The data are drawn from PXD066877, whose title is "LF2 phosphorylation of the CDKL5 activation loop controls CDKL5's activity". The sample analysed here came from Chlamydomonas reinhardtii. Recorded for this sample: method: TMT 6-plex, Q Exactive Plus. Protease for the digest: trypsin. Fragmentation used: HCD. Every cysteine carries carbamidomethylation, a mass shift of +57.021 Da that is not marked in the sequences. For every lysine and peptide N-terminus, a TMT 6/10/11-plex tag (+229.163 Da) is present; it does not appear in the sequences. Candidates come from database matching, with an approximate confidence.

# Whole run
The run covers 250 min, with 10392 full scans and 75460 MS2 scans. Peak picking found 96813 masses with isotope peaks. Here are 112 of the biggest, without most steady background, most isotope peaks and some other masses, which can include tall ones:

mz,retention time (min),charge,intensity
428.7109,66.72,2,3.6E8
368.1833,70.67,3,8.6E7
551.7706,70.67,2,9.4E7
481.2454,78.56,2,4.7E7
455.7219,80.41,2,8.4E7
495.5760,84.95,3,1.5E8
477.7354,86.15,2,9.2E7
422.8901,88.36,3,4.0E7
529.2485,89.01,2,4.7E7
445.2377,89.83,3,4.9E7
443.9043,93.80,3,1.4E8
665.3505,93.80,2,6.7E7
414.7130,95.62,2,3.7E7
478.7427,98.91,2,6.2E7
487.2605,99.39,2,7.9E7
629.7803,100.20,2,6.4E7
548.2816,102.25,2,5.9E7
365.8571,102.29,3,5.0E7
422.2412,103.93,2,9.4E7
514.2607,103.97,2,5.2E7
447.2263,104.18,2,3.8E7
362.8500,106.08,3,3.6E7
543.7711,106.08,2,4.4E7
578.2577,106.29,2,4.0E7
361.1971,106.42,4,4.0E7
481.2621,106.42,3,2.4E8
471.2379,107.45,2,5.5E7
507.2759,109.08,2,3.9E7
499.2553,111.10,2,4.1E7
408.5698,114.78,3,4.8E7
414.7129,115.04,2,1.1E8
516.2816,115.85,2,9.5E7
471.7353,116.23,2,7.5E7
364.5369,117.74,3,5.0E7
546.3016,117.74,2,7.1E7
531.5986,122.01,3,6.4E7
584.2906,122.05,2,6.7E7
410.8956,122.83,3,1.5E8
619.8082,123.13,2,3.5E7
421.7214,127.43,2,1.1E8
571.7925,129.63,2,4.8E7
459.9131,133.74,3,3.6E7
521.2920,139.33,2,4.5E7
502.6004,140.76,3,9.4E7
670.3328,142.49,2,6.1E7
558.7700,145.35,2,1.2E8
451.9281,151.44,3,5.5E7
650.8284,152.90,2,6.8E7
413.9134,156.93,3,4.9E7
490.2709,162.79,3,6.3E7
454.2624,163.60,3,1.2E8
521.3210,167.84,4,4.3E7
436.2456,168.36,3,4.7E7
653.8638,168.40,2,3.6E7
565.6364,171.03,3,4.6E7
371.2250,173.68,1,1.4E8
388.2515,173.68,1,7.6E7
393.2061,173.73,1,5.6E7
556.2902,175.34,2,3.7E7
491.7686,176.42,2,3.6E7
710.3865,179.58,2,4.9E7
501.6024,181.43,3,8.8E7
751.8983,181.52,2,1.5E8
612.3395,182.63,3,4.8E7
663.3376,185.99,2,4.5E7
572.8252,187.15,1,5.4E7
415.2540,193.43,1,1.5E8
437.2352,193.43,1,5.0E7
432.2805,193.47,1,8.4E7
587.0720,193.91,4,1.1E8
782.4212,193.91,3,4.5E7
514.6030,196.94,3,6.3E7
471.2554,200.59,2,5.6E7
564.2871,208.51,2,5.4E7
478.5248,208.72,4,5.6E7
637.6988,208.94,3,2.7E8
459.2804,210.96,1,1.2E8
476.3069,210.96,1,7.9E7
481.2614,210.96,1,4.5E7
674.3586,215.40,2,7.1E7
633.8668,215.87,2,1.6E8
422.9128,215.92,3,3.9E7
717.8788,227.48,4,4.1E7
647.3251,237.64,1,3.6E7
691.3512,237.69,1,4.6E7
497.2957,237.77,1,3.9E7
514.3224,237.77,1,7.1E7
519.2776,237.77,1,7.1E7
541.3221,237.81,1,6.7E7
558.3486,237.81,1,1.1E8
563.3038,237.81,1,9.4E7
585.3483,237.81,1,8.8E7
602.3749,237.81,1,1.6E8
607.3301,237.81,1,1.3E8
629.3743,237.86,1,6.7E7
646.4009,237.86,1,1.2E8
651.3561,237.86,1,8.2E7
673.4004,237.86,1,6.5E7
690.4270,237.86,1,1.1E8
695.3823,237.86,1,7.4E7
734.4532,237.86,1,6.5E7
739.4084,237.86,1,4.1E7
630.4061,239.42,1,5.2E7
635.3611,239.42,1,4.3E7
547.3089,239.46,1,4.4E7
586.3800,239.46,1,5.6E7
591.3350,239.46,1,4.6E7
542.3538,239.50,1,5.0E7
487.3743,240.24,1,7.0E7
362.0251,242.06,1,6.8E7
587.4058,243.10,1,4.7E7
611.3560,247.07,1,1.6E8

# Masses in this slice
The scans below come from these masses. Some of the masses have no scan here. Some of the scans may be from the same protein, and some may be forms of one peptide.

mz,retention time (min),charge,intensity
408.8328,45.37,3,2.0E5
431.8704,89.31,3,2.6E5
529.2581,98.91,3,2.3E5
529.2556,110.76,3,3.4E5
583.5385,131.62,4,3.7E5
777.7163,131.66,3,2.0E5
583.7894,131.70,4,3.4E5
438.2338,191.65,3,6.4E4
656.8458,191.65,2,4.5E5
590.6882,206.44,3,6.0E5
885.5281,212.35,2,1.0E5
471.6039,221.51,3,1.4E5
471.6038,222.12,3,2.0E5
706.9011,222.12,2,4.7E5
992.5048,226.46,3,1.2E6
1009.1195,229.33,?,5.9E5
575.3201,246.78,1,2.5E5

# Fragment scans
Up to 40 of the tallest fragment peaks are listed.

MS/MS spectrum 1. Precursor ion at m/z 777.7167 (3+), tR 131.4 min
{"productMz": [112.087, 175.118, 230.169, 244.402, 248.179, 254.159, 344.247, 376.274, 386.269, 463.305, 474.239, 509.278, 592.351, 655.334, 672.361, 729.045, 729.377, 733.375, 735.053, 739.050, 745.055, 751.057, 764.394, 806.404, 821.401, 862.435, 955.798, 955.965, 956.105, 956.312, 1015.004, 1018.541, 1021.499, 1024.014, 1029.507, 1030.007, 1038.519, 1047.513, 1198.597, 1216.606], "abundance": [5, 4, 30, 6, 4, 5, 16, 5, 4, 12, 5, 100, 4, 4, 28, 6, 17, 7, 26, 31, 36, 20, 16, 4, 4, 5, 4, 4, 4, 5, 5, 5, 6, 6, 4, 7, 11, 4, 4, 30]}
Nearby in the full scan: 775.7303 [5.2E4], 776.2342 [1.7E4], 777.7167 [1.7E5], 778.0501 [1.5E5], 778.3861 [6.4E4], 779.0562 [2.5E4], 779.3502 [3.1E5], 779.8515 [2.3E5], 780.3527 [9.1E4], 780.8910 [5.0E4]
Sequence: RGGGDSTSVST[Phospho]PRGDESK
How sure: 80%
Other possibilities: RGGGDSTSVS[Phospho]TPRGDESK (5%)
These differ only in where the modification sits.
Protein: 5'-nucleotidase (CHLRE_03g180600v5, A0A2K3DXR8)
Fragment assignments (top candidate):
| m/z | ion |
|---|---|
| 509.278 | y7(2+) |
| 745.055 | p-98(3+) |
| 1216.606 | b11-98 |
| 230.169 | cleaved tag |
| 672.361 | b5 |
| 764.394 | y5 |
| 463.305 | y2 |
| 376.274 | y1 |
| 254.159 | internal PR |
| 112.087 | immonium R-17 |
| 474.239 | b8(2+) |
| 386.269 | b1 |
| 1029.507 | b9-17 |
| 592.351 | y3 |
| 655.334 | b5-17 |
| 821.401 | b15-98(2+) |

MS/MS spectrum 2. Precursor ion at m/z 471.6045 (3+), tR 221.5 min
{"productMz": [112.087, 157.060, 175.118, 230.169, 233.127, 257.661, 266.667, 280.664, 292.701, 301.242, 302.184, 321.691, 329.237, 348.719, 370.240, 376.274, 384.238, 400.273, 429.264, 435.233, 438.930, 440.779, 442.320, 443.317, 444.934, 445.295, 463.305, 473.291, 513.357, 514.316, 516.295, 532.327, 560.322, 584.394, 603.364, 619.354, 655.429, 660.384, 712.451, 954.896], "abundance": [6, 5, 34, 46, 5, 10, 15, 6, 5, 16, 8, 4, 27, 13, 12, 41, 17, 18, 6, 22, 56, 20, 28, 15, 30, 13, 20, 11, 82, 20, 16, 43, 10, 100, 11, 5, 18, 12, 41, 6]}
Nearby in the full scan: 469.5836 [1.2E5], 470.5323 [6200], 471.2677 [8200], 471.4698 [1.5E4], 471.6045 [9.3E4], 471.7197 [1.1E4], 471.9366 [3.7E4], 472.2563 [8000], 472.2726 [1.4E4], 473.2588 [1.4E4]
Sequence: VLAAAGAS[Phospho]SK
How sure: 75%
Other possibilities: VLAAAGASS[Phospho]K (20%)
These differ only in where the modification sits.
Protein: Uncharacterized protein (CHLRE_16g679700v5, A0A2K3CV68)
Fragment assignments (top candidate):
| m/z | ion |
|---|---|
| 584.394 | b4 |
| 513.357 | b3 |
| 230.169 | cleaved tag |
| 532.327 | y3-98 |
| 712.451 | b6 |
| 376.274 | y1 |
| 442.320 | b2 |
| 329.237 | b1 |
| 463.305 | y2 |
| 655.429 | b5 |
| 301.242 | a1 |
| 266.667 | y3-98(2+) |
| 445.295 | y2-18 |
| 660.384 | y5-98 |
| 603.364 | y4-98 |
| 302.184 | y4-98(2+) |

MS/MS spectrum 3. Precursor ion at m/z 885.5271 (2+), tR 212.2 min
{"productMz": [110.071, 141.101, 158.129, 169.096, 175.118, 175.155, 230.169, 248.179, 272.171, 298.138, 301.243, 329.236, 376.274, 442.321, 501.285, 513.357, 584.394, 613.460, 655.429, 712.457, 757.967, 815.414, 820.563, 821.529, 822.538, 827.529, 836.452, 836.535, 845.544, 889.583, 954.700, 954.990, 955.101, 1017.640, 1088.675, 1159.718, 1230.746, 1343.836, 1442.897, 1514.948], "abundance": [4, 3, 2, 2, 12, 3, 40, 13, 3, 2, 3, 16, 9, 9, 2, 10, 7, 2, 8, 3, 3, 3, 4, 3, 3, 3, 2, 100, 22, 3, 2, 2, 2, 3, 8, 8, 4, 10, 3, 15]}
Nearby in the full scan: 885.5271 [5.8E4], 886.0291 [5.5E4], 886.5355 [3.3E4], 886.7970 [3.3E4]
Sequence: VLAAAGAS[Phospho]SKK
How sure: 95%
Other possibilities: none
Protein: Uncharacterized protein (CHLRE_16g679700v5, A0A2K3CV68)
Fragment assignments:
| m/z | ion |
|---|---|
| 836.535 | p-98(2+) |
| 230.169 | cleaved tag |
| 329.236 | b1 |
| 1343.836 | y10-98 |
| 513.357 | b3 |
| 376.274 | y1 |
| 442.321 | b2 |
| 655.429 | b5 |
| 1088.675 | y7-98 |
| 1159.718 | y8-98 |
| 584.394 | b4 |
| 1230.746 | y9-98 |
| 820.563 | y3 |
| 301.243 | a1 |
| 712.457 | b6 |
| 1017.640 | y6-98 |
| 889.583 | y4-98 |

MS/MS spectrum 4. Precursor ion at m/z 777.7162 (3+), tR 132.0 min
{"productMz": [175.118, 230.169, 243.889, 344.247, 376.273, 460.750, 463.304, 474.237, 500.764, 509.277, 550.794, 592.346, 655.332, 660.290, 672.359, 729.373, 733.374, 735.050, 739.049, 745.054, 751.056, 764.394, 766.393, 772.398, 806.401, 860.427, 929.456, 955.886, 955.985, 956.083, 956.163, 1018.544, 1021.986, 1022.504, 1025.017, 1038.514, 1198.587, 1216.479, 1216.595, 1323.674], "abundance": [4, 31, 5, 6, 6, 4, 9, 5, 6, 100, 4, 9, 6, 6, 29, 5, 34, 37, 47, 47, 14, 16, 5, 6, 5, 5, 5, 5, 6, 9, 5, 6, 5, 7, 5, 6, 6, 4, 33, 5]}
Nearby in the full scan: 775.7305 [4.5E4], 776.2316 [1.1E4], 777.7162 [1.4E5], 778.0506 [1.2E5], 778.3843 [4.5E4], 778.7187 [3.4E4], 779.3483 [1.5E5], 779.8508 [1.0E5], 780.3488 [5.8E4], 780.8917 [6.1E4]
Sequence: RGGGDSTSVST[Phospho]PRGDESK
How sure: 95%
Other possibilities: none
Protein: 5'-nucleotidase (CHLRE_03g180600v5, A0A2K3DXR8)
Fragment assignments:
| m/z | ion |
|---|---|
| 509.277 | y7(2+) |
| 745.054 | p-98(3+) |
| 1216.595 | b11-98 |
| 230.169 | cleaved tag |
| 672.359 | b5 |
| 764.394 | y5 |
| 592.346 | y3 |
| 463.304 | y2 |
| 376.273 | y1 |
| 500.764 | y7-17(2+) |
| 655.332 | b5-17 |
| 929.456 | b8-18 |
| 474.237 | b8(2+) |
| 460.750 | y6(2+) |
| 550.794 | y8-98(2+) |

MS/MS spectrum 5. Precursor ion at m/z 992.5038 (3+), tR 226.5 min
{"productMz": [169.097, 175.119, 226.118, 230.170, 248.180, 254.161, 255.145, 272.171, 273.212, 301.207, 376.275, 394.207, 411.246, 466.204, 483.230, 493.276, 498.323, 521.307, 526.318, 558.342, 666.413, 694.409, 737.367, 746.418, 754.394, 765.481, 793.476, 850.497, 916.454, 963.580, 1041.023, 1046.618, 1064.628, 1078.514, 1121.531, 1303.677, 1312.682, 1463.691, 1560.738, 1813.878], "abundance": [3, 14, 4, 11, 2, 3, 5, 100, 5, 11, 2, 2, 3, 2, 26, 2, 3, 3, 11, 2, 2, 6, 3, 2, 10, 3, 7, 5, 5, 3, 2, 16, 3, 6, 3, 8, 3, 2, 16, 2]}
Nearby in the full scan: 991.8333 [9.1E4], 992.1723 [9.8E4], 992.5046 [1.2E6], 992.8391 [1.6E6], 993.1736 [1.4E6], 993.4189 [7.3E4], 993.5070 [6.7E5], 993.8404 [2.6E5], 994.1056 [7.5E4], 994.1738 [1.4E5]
Sequence: APQPAVGLT[Phospho]PPSSAPAAAAAADPNRDPR
How sure: 65%
Other possibilities: APQPAVGLTPPSS[Phospho]APAAAAAADPNRDPR (10%); APQPAVGLTPPS[Phospho]SAPAAAAAADPNRDPR (10%)
These differ only in where the modification sits.
Protein: Uncharacterized protein (CHLRE_16g679700v5, A0A2K3CV68)
Fragment assignments (top candidate):
| m/z | ion |
|---|---|
| 272.171 | y2 |
| 483.230 | internal DPNR |
| 1046.618 | b9-98 |
| 175.119 | y1 |
| 230.170 | cleaved tag |
| 526.318 | b3 |
| 301.207 | b1 |
| 754.394 | y6 |
| 1303.677 | b26-98(2+) |
| 793.476 | b6 |
| 694.409 | b5 |
| 273.212 | a1 |
| 916.454 | y19(2+) |
| 850.497 | b7 |
| 255.145 | y2-17 |
| 226.118 | internal PQ |
| 737.367 | y6-17 |
| 254.161 | y2-18 |
| 498.323 | a3 |
| 963.580 | b8 |
| 765.481 | a6 |
| 169.097 | internal PA |
| 666.413 | a5 |
| 394.207 | internal PQPA |
| 493.276 | internal PQPAV |
| 1813.878 | y19-18 |

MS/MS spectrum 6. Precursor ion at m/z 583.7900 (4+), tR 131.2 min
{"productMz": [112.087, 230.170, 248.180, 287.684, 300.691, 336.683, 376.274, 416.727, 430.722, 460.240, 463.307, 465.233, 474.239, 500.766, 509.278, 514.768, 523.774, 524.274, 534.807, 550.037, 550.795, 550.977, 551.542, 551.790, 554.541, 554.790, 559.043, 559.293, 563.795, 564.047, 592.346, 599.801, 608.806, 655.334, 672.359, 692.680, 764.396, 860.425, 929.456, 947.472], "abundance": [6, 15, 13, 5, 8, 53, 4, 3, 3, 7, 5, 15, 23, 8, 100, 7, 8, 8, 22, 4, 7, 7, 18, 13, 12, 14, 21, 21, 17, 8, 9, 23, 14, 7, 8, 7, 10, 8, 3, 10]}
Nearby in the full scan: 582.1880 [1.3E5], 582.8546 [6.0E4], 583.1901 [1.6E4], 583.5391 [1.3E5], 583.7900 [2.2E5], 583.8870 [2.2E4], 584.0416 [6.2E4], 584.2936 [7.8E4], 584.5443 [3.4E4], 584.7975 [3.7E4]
Sequence: RGGGDSTSVST[Phospho]PRGDESK at M+1
How sure: 98%
Other possibilities: none
Protein: 5'-nucleotidase (CHLRE_03g180600v5, A0A2K3DXR8)
Fragment assignments:
| m/z | ion |
|---|---|
| 509.278 | y7(2+) |
| 336.683 | b5(2+) |
| 474.239 | b8(2+) |
| 559.293 | p-98(4+)+i |
| 559.043 | p-98(4+) |
| 230.170 | cleaved tag |
| 465.233 | b8-18(2+) |
| 608.806 | b11-98(2+) |
| 764.396 | y5 |
| 947.472 | b8 |
| 592.346 | y3 |
| 524.274 | b9(2+)+i |
| 500.766 | y7-17(2+) |
| 672.359 | b5 |
| 523.774 | b9(2+) |
| 655.334 | b5-17 |
| 550.795 | y8-98(2+) |
| 514.768 | b9-18(2+) |
| 112.087 | immonium R-17 |
| 463.307 | y2 |
| 376.274 | y1 |
| 430.722 | b7(2+) |
| 929.456 | b8-18 |

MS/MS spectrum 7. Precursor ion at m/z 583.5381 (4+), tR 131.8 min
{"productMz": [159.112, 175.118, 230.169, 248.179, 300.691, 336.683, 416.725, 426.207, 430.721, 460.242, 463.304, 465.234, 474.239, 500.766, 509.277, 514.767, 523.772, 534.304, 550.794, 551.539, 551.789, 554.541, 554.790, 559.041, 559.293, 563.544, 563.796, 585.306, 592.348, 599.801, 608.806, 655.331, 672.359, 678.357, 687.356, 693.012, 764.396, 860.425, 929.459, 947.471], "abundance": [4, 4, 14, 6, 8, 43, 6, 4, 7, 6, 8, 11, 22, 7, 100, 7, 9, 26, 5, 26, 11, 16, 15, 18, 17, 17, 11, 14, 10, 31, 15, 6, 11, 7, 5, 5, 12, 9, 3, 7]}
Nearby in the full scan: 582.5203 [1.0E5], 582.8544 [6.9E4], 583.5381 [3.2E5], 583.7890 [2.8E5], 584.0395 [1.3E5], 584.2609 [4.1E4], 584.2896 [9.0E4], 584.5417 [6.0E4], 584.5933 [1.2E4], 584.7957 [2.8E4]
The same neutral mass as scan 4, at another charge and at about the same time. Recurring here: that scan's b5, b8(2+), y2, y3, y5 and y7(2+).
Sequence: RGGGDSTSVST[Phospho]PRGDESK
How sure: 98%
Other possibilities: none
Protein: 5'-nucleotidase (CHLRE_03g180600v5, A0A2K3DXR8)
Fragment assignments:
| m/z | ion |
|---|---|
| 509.277 | y7(2+) |
| 336.683 | b5(2+) |
| 474.239 | b8(2+) |
| 559.041 | p-98(4+) |
| 559.293 | p-98(4+)+i |
| 608.806 | b11-98(2+) |
| 230.169 | cleaved tag |
| 764.396 | y5 |
| 672.359 | b5 |
| 465.234 | b8-18(2+) |
| 592.348 | y3 |
| 523.772 | b9(2+) |
| 463.304 | y2 |
| 430.721 | b7(2+) |
| 500.766 | y7-17(2+) |
| 947.471 | b8 |
| 514.767 | b9-18(2+) |
| 655.331 | b5-17 |
| 687.356 | y11-98(2+) |
| 550.794 | y8-98(2+) |
| 426.207 | internal PRGD |
| 929.459 | b8-18 |

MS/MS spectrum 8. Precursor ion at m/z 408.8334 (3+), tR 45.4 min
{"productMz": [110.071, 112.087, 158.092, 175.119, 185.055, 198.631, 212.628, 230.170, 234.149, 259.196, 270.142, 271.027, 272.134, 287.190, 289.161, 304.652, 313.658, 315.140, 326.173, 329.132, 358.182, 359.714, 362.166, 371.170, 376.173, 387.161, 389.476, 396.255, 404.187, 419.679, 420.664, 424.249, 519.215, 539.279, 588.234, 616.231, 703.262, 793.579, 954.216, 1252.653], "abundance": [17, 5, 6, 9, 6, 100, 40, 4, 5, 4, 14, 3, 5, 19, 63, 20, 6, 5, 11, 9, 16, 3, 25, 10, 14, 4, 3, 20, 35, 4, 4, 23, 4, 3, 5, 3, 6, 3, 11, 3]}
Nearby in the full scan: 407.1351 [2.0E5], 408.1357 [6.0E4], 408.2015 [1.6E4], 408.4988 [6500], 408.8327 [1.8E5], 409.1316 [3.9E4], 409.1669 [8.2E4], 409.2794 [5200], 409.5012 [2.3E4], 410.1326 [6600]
Sequence: GHDS[Phospho]DDGGR
How sure: 99%
Other possibilities: none
Protein: Uncharacterized protein (CHLRE_16g679700v5, A0A2K3CV68)
Fragment assignments:
| m/z | ion |
|---|---|
| 289.161 | y3 |
| 212.628 | b2(2+) |
| 404.187 | y4 |
| 362.166 | b5-98(2+) |
| 424.249 | b2 |
| 304.652 | b4-98(2+) |
| 396.255 | a2 |
| 287.190 | b1 |
| 110.071 | immonium H |
| 376.173 | p-98(3+) |
| 270.142 | b3(2+) |
| 175.119 | y1 |
| 158.092 | y1-17 |
| 703.262 | y7-98 |
| 112.087 | immonium R-17 |
| 588.234 | y6-98 |
| 272.134 | y3-17 |
| 419.679 | b6-98(2+) |
| 230.170 | cleaved tag |
| 519.215 | y5 |
| 387.161 | y4-17 |
| 259.196 | a1 |
| 420.664 | y8-98(2+) |
| 539.279 | b3 |

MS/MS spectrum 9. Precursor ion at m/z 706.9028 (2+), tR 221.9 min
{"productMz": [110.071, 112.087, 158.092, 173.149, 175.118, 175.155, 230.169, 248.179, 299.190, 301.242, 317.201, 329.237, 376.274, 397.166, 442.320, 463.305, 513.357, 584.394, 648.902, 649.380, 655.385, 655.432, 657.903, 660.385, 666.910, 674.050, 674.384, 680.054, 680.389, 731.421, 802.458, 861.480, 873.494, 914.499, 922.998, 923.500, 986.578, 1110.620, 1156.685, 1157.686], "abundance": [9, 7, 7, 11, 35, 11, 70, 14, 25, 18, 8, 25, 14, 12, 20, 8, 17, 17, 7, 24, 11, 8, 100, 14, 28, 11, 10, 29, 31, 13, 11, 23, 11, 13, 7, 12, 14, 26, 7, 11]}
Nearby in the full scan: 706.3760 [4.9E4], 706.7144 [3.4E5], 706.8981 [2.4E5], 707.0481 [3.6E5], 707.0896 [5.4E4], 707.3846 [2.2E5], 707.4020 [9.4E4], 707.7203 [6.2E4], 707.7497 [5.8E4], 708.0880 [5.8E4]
Compared with scan 3, this peptide measures about 357.25 Da lighter. Recurring here: scan 3's b1, b2, b3, b4, b5 and y1. Shifted by that mass: that scan's y3 to 463.305 (y2 here).
Sequence: VLAAAGAS[Phospho]SK
How sure: 95%
Other possibilities: none
Protein: Uncharacterized protein (CHLRE_16g679700v5, A0A2K3CV68)
Fragment assignments:
| m/z | ion |
|---|---|
| 657.903 | p-98(2+) |
| 230.169 | cleaved tag |
| 329.237 | b1 |
| 442.320 | b2 |
| 301.242 | a1 |
| 513.357 | b3 |
| 584.394 | b4 |
| 986.578 | y9-98 |
| 376.274 | y1 |
| 660.385 | y5-98 |
| 731.421 | y6-98 |
| 802.458 | y7-98 |
| 873.494 | y8-98 |
| 655.432 | b5 |
| 463.305 | y2 |

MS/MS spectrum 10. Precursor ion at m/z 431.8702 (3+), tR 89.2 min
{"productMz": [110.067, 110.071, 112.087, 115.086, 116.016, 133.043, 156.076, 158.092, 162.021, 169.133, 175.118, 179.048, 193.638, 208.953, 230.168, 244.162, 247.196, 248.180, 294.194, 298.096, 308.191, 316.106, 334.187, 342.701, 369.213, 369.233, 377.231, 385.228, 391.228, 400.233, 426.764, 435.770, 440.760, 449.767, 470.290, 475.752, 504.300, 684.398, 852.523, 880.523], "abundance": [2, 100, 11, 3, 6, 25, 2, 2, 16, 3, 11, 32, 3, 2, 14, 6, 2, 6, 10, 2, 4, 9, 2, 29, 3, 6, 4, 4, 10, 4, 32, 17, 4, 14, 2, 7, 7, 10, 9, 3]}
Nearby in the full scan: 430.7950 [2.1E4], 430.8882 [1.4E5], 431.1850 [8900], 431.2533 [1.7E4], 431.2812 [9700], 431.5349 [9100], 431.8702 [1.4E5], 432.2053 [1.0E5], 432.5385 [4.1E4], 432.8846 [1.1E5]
Sequence: RTQS[Phospho]PVHC
How sure: 95%
Other possibilities: none
Protein: Uncharacterized protein (CHLRE_07g345800v5, A8ITW6)
Fragment assignments:
| m/z | ion |
|---|---|
| 110.071 | immonium H |
| 179.048 | y1 |
| 342.701 | b4-98(2+) |
| 133.043 | immonium C(cam) |
| 230.168 | cleaved tag |
| 112.087 | immonium R-17 |
| 391.228 | b5-98(2+) |
| 684.398 | b4-98 |
| 316.106 | y2 |
| 244.162 | b2(2+) |
| 308.191 | b3(2+) |
| 440.760 | b6-98(2+) |
| 880.523 | b6-98 |
| 193.638 | b1(2+) |
| 298.096 | y2-18 |
| 334.187 | internal PVH |
| 470.290 | b2-17 |

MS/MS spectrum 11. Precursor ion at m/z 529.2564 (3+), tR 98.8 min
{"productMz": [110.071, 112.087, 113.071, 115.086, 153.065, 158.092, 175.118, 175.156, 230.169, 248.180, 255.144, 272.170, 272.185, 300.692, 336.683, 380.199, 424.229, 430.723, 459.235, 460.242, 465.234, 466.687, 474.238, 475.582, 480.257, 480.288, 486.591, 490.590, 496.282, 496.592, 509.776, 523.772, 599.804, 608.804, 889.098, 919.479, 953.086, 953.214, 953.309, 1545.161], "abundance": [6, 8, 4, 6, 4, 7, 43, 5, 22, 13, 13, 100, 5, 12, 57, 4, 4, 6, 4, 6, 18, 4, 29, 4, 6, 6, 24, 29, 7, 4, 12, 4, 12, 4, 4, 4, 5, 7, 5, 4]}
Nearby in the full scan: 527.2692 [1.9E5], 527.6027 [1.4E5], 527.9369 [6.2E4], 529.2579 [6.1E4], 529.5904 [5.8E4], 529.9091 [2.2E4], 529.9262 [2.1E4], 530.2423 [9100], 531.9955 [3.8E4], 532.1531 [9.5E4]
Relative to scan 7, the neutral mass is about 745.38 Da lighter. Recurring here: scan 7's b5(2+), b7(2+), b8(2+) and b9(2+).
Sequence: RGGGDSTSVST[Phospho]PR
How sure: 65%
Other possibilities: RGGGDSTS[Phospho]VSTPR (25%); RGGGDSTSVS[Phospho]TPR (5%)
These differ only in where the modification sits.
Protein: 5'-nucleotidase (CHLRE_03g180600v5, A0A2K3DXR8)
Fragment assignments (top candidate):
| m/z | ion |
|---|---|
| 272.170 | y2 |
| 336.683 | b5(2+) |
| 175.118 | y1 |
| 474.238 | b8(2+) |
| 230.169 | cleaved tag |
| 465.234 | b8-18(2+) |
| 255.144 | y2-17 |
| 112.087 | immonium R-17 |
| 158.092 | y1-17 |
| 430.723 | b7(2+) |
| 496.592 | p-98(3+) |
| 523.772 | b9(2+) |
| 380.199 | b6(2+) |
| 608.804 | b11-98(2+) |

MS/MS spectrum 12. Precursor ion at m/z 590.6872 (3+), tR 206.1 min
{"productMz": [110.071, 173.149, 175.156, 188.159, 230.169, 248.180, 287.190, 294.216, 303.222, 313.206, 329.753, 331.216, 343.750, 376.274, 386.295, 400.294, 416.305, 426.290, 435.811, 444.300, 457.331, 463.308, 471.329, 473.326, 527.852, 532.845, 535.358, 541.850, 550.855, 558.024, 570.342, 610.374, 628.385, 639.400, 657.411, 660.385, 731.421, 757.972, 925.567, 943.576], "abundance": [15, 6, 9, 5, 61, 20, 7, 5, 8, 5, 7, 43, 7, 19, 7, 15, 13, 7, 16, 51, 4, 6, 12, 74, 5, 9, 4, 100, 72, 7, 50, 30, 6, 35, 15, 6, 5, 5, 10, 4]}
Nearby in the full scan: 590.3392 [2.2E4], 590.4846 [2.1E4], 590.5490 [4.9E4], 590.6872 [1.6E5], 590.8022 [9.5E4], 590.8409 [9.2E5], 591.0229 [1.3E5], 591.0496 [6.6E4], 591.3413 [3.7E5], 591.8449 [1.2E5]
Sequence: KVLAAAGAS[Phospho]SK
How sure: 80%
Other possibilities: KVLAAAGASS[Phospho]K (10%)
These differ only in where the modification sits.
Protein: Uncharacterized protein (CHLRE_16g679700v5, A0A2K3CV68)
Fragment assignments (top candidate):
| m/z | ion |
|---|---|
| 230.169 | cleaved tag |
| 376.274 | y1 |
| 435.811 | b4(2+) |
| 400.294 | b3(2+) |
| 471.329 | b5(2+) |
| 558.024 | p-98(3+) |
| 343.750 | b2(2+) |
| 660.385 | y5-98 |
| 463.308 | y2 |
| 294.216 | b1(2+) |
| 731.421 | y6-98 |
| 535.358 | b7(2+) |

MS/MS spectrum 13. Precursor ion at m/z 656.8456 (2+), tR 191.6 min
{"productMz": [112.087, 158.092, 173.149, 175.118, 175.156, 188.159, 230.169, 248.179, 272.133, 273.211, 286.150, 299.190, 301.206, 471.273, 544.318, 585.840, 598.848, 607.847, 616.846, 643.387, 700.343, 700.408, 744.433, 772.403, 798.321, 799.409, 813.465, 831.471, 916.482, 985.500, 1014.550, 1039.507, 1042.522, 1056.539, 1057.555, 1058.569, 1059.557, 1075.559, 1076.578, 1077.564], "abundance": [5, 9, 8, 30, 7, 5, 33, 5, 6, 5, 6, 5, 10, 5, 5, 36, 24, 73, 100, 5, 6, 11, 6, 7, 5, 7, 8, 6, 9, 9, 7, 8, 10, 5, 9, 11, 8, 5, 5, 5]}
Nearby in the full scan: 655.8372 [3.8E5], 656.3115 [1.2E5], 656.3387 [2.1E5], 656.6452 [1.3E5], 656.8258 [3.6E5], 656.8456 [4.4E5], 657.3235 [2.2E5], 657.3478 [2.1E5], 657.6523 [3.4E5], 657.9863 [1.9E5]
Sequence: AT[Phospho]STVAAINR
How sure: 90%
Other possibilities: ATS[Phospho]TVAAINR (10%)
These differ only in where the modification sits.
Protein: Uncharacterized protein (CHLRE_16g679700v5, A0A2K3CV68)
Fragment assignments (top candidate):
| m/z | ion |
|---|---|
| 230.169 | cleaved tag |
| 175.118 | y1 |
| 301.206 | b1 |
| 158.092 | y1-17 |
| 813.465 | b7-98 |
| 272.133 | y2-17 |
| 831.471 | y8 |
| 744.433 | y7 |
| 544.318 | y5 |
| 273.211 | a1 |
| 643.387 | y6 |
| 112.087 | immonium R-17 |
| 471.273 | b3-98 |

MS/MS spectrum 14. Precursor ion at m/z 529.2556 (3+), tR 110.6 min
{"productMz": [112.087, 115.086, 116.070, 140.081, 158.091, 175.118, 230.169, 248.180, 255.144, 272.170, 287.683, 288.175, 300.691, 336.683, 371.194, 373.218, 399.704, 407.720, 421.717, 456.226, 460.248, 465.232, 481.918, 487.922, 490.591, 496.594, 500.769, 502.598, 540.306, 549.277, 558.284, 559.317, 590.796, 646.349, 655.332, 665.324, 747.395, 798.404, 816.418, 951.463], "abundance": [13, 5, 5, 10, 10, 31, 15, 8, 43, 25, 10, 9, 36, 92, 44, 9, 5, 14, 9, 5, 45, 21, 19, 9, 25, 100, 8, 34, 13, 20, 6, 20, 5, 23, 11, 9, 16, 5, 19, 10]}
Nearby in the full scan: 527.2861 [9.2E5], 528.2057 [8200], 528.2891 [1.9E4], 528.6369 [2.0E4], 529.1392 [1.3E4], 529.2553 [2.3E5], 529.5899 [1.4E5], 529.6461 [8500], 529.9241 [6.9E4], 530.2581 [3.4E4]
Sequence: RGGGDS[Phospho]TSVSTPR
How sure: 99%
Other possibilities: none
Protein: 5'-nucleotidase (CHLRE_03g180600v5, A0A2K3DXR8)
Fragment assignments:
| m/z | ion |
|---|---|
| 496.594 | p-98(3+) |
| 336.683 | b5(2+) |
| 460.248 | y4 |
| 371.194 | b6-98(2+) |
| 255.144 | y2-17 |
| 175.118 | y1 |
| 272.170 | y2 |
| 646.349 | y6 |
| 465.232 | b8-98(2+) |
| 559.317 | y5 |
| 816.418 | y8-98 |
| 747.395 | y7 |
| 230.169 | cleaved tag |
| 112.087 | immonium R-17 |
| 540.306 | b4-17 |
| 655.332 | b5-17 |
| 158.091 | y1-17 |
| 373.218 | y3 |
| 421.717 | b7-98(2+) |
| 558.284 | b10-98(2+) |

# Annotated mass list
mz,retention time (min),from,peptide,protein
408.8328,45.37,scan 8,GHDS[Phospho]DDGGR,Uncharacterized protein (A0A2K3CV68)
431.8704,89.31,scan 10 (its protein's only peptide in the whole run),RTQS[Phospho]PVHC,Uncharacterized protein (A8ITW6) (rests on one peptide)
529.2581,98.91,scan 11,RGGGDSTSVST[Phospho]PR (site uncertain),5'-nucleotidase (A0A2K3DXR8)
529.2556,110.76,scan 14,RGGGDS[Phospho]TSVSTPR,5'-nucleotidase (A0A2K3DXR8)
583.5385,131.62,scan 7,RGGGDSTSVST[Phospho]PRGDESK,5'-nucleotidase (A0A2K3DXR8)
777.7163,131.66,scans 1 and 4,RGGGDSTSVST[Phospho]PRGDESK,5'-nucleotidase (A0A2K3DXR8)
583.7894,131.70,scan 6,RGGGDSTSVST[Phospho]PRGDESK at M+1,5'-nucleotidase (A0A2K3DXR8)
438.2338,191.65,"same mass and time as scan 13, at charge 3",AT[Phospho]STVAAINR (site uncertain),Uncharacterized protein (A0A2K3CV68)
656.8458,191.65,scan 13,AT[Phospho]STVAAINR (site uncertain),Uncharacterized protein (A0A2K3CV68)
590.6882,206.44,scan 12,KVLAAAGAS[Phospho]SK (site uncertain),Uncharacterized protein (A0A2K3CV68)
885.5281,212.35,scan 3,VLAAAGAS[Phospho]SKK,Uncharacterized protein (A0A2K3CV68)
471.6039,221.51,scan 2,VLAAAGAS[Phospho]SK (site uncertain),Uncharacterized protein (A0A2K3CV68)
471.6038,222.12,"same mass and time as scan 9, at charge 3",VLAAAGAS[Phospho]SK,Uncharacterized protein (A0A2K3CV68)
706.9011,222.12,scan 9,VLAAAGAS[Phospho]SK,Uncharacterized protein (A0A2K3CV68)
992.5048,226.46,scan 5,APQPAVGLT[Phospho]PPSSAPAAAAAADPNRDPR (site uncertain),Uncharacterized protein (A0A2K3CV68)
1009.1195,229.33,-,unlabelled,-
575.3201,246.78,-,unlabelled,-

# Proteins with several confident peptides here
- Scans 1, 4, 6, 7, 11 and 14: 2 peptides of 5'-nucleotidase (CHLRE_03g180600v5, A0A2K3DXR8). These scans cover residues 23-40 of its 703 residues.
- Scans 2, 3, 5, 8, 9, 12 and 13: 6 peptides of Uncharacterized protein (CHLRE_16g679700v5, A0A2K3CV68). These scans cover residues 86-97, 105-132, 595-603 and 647-656 of its 695 residues.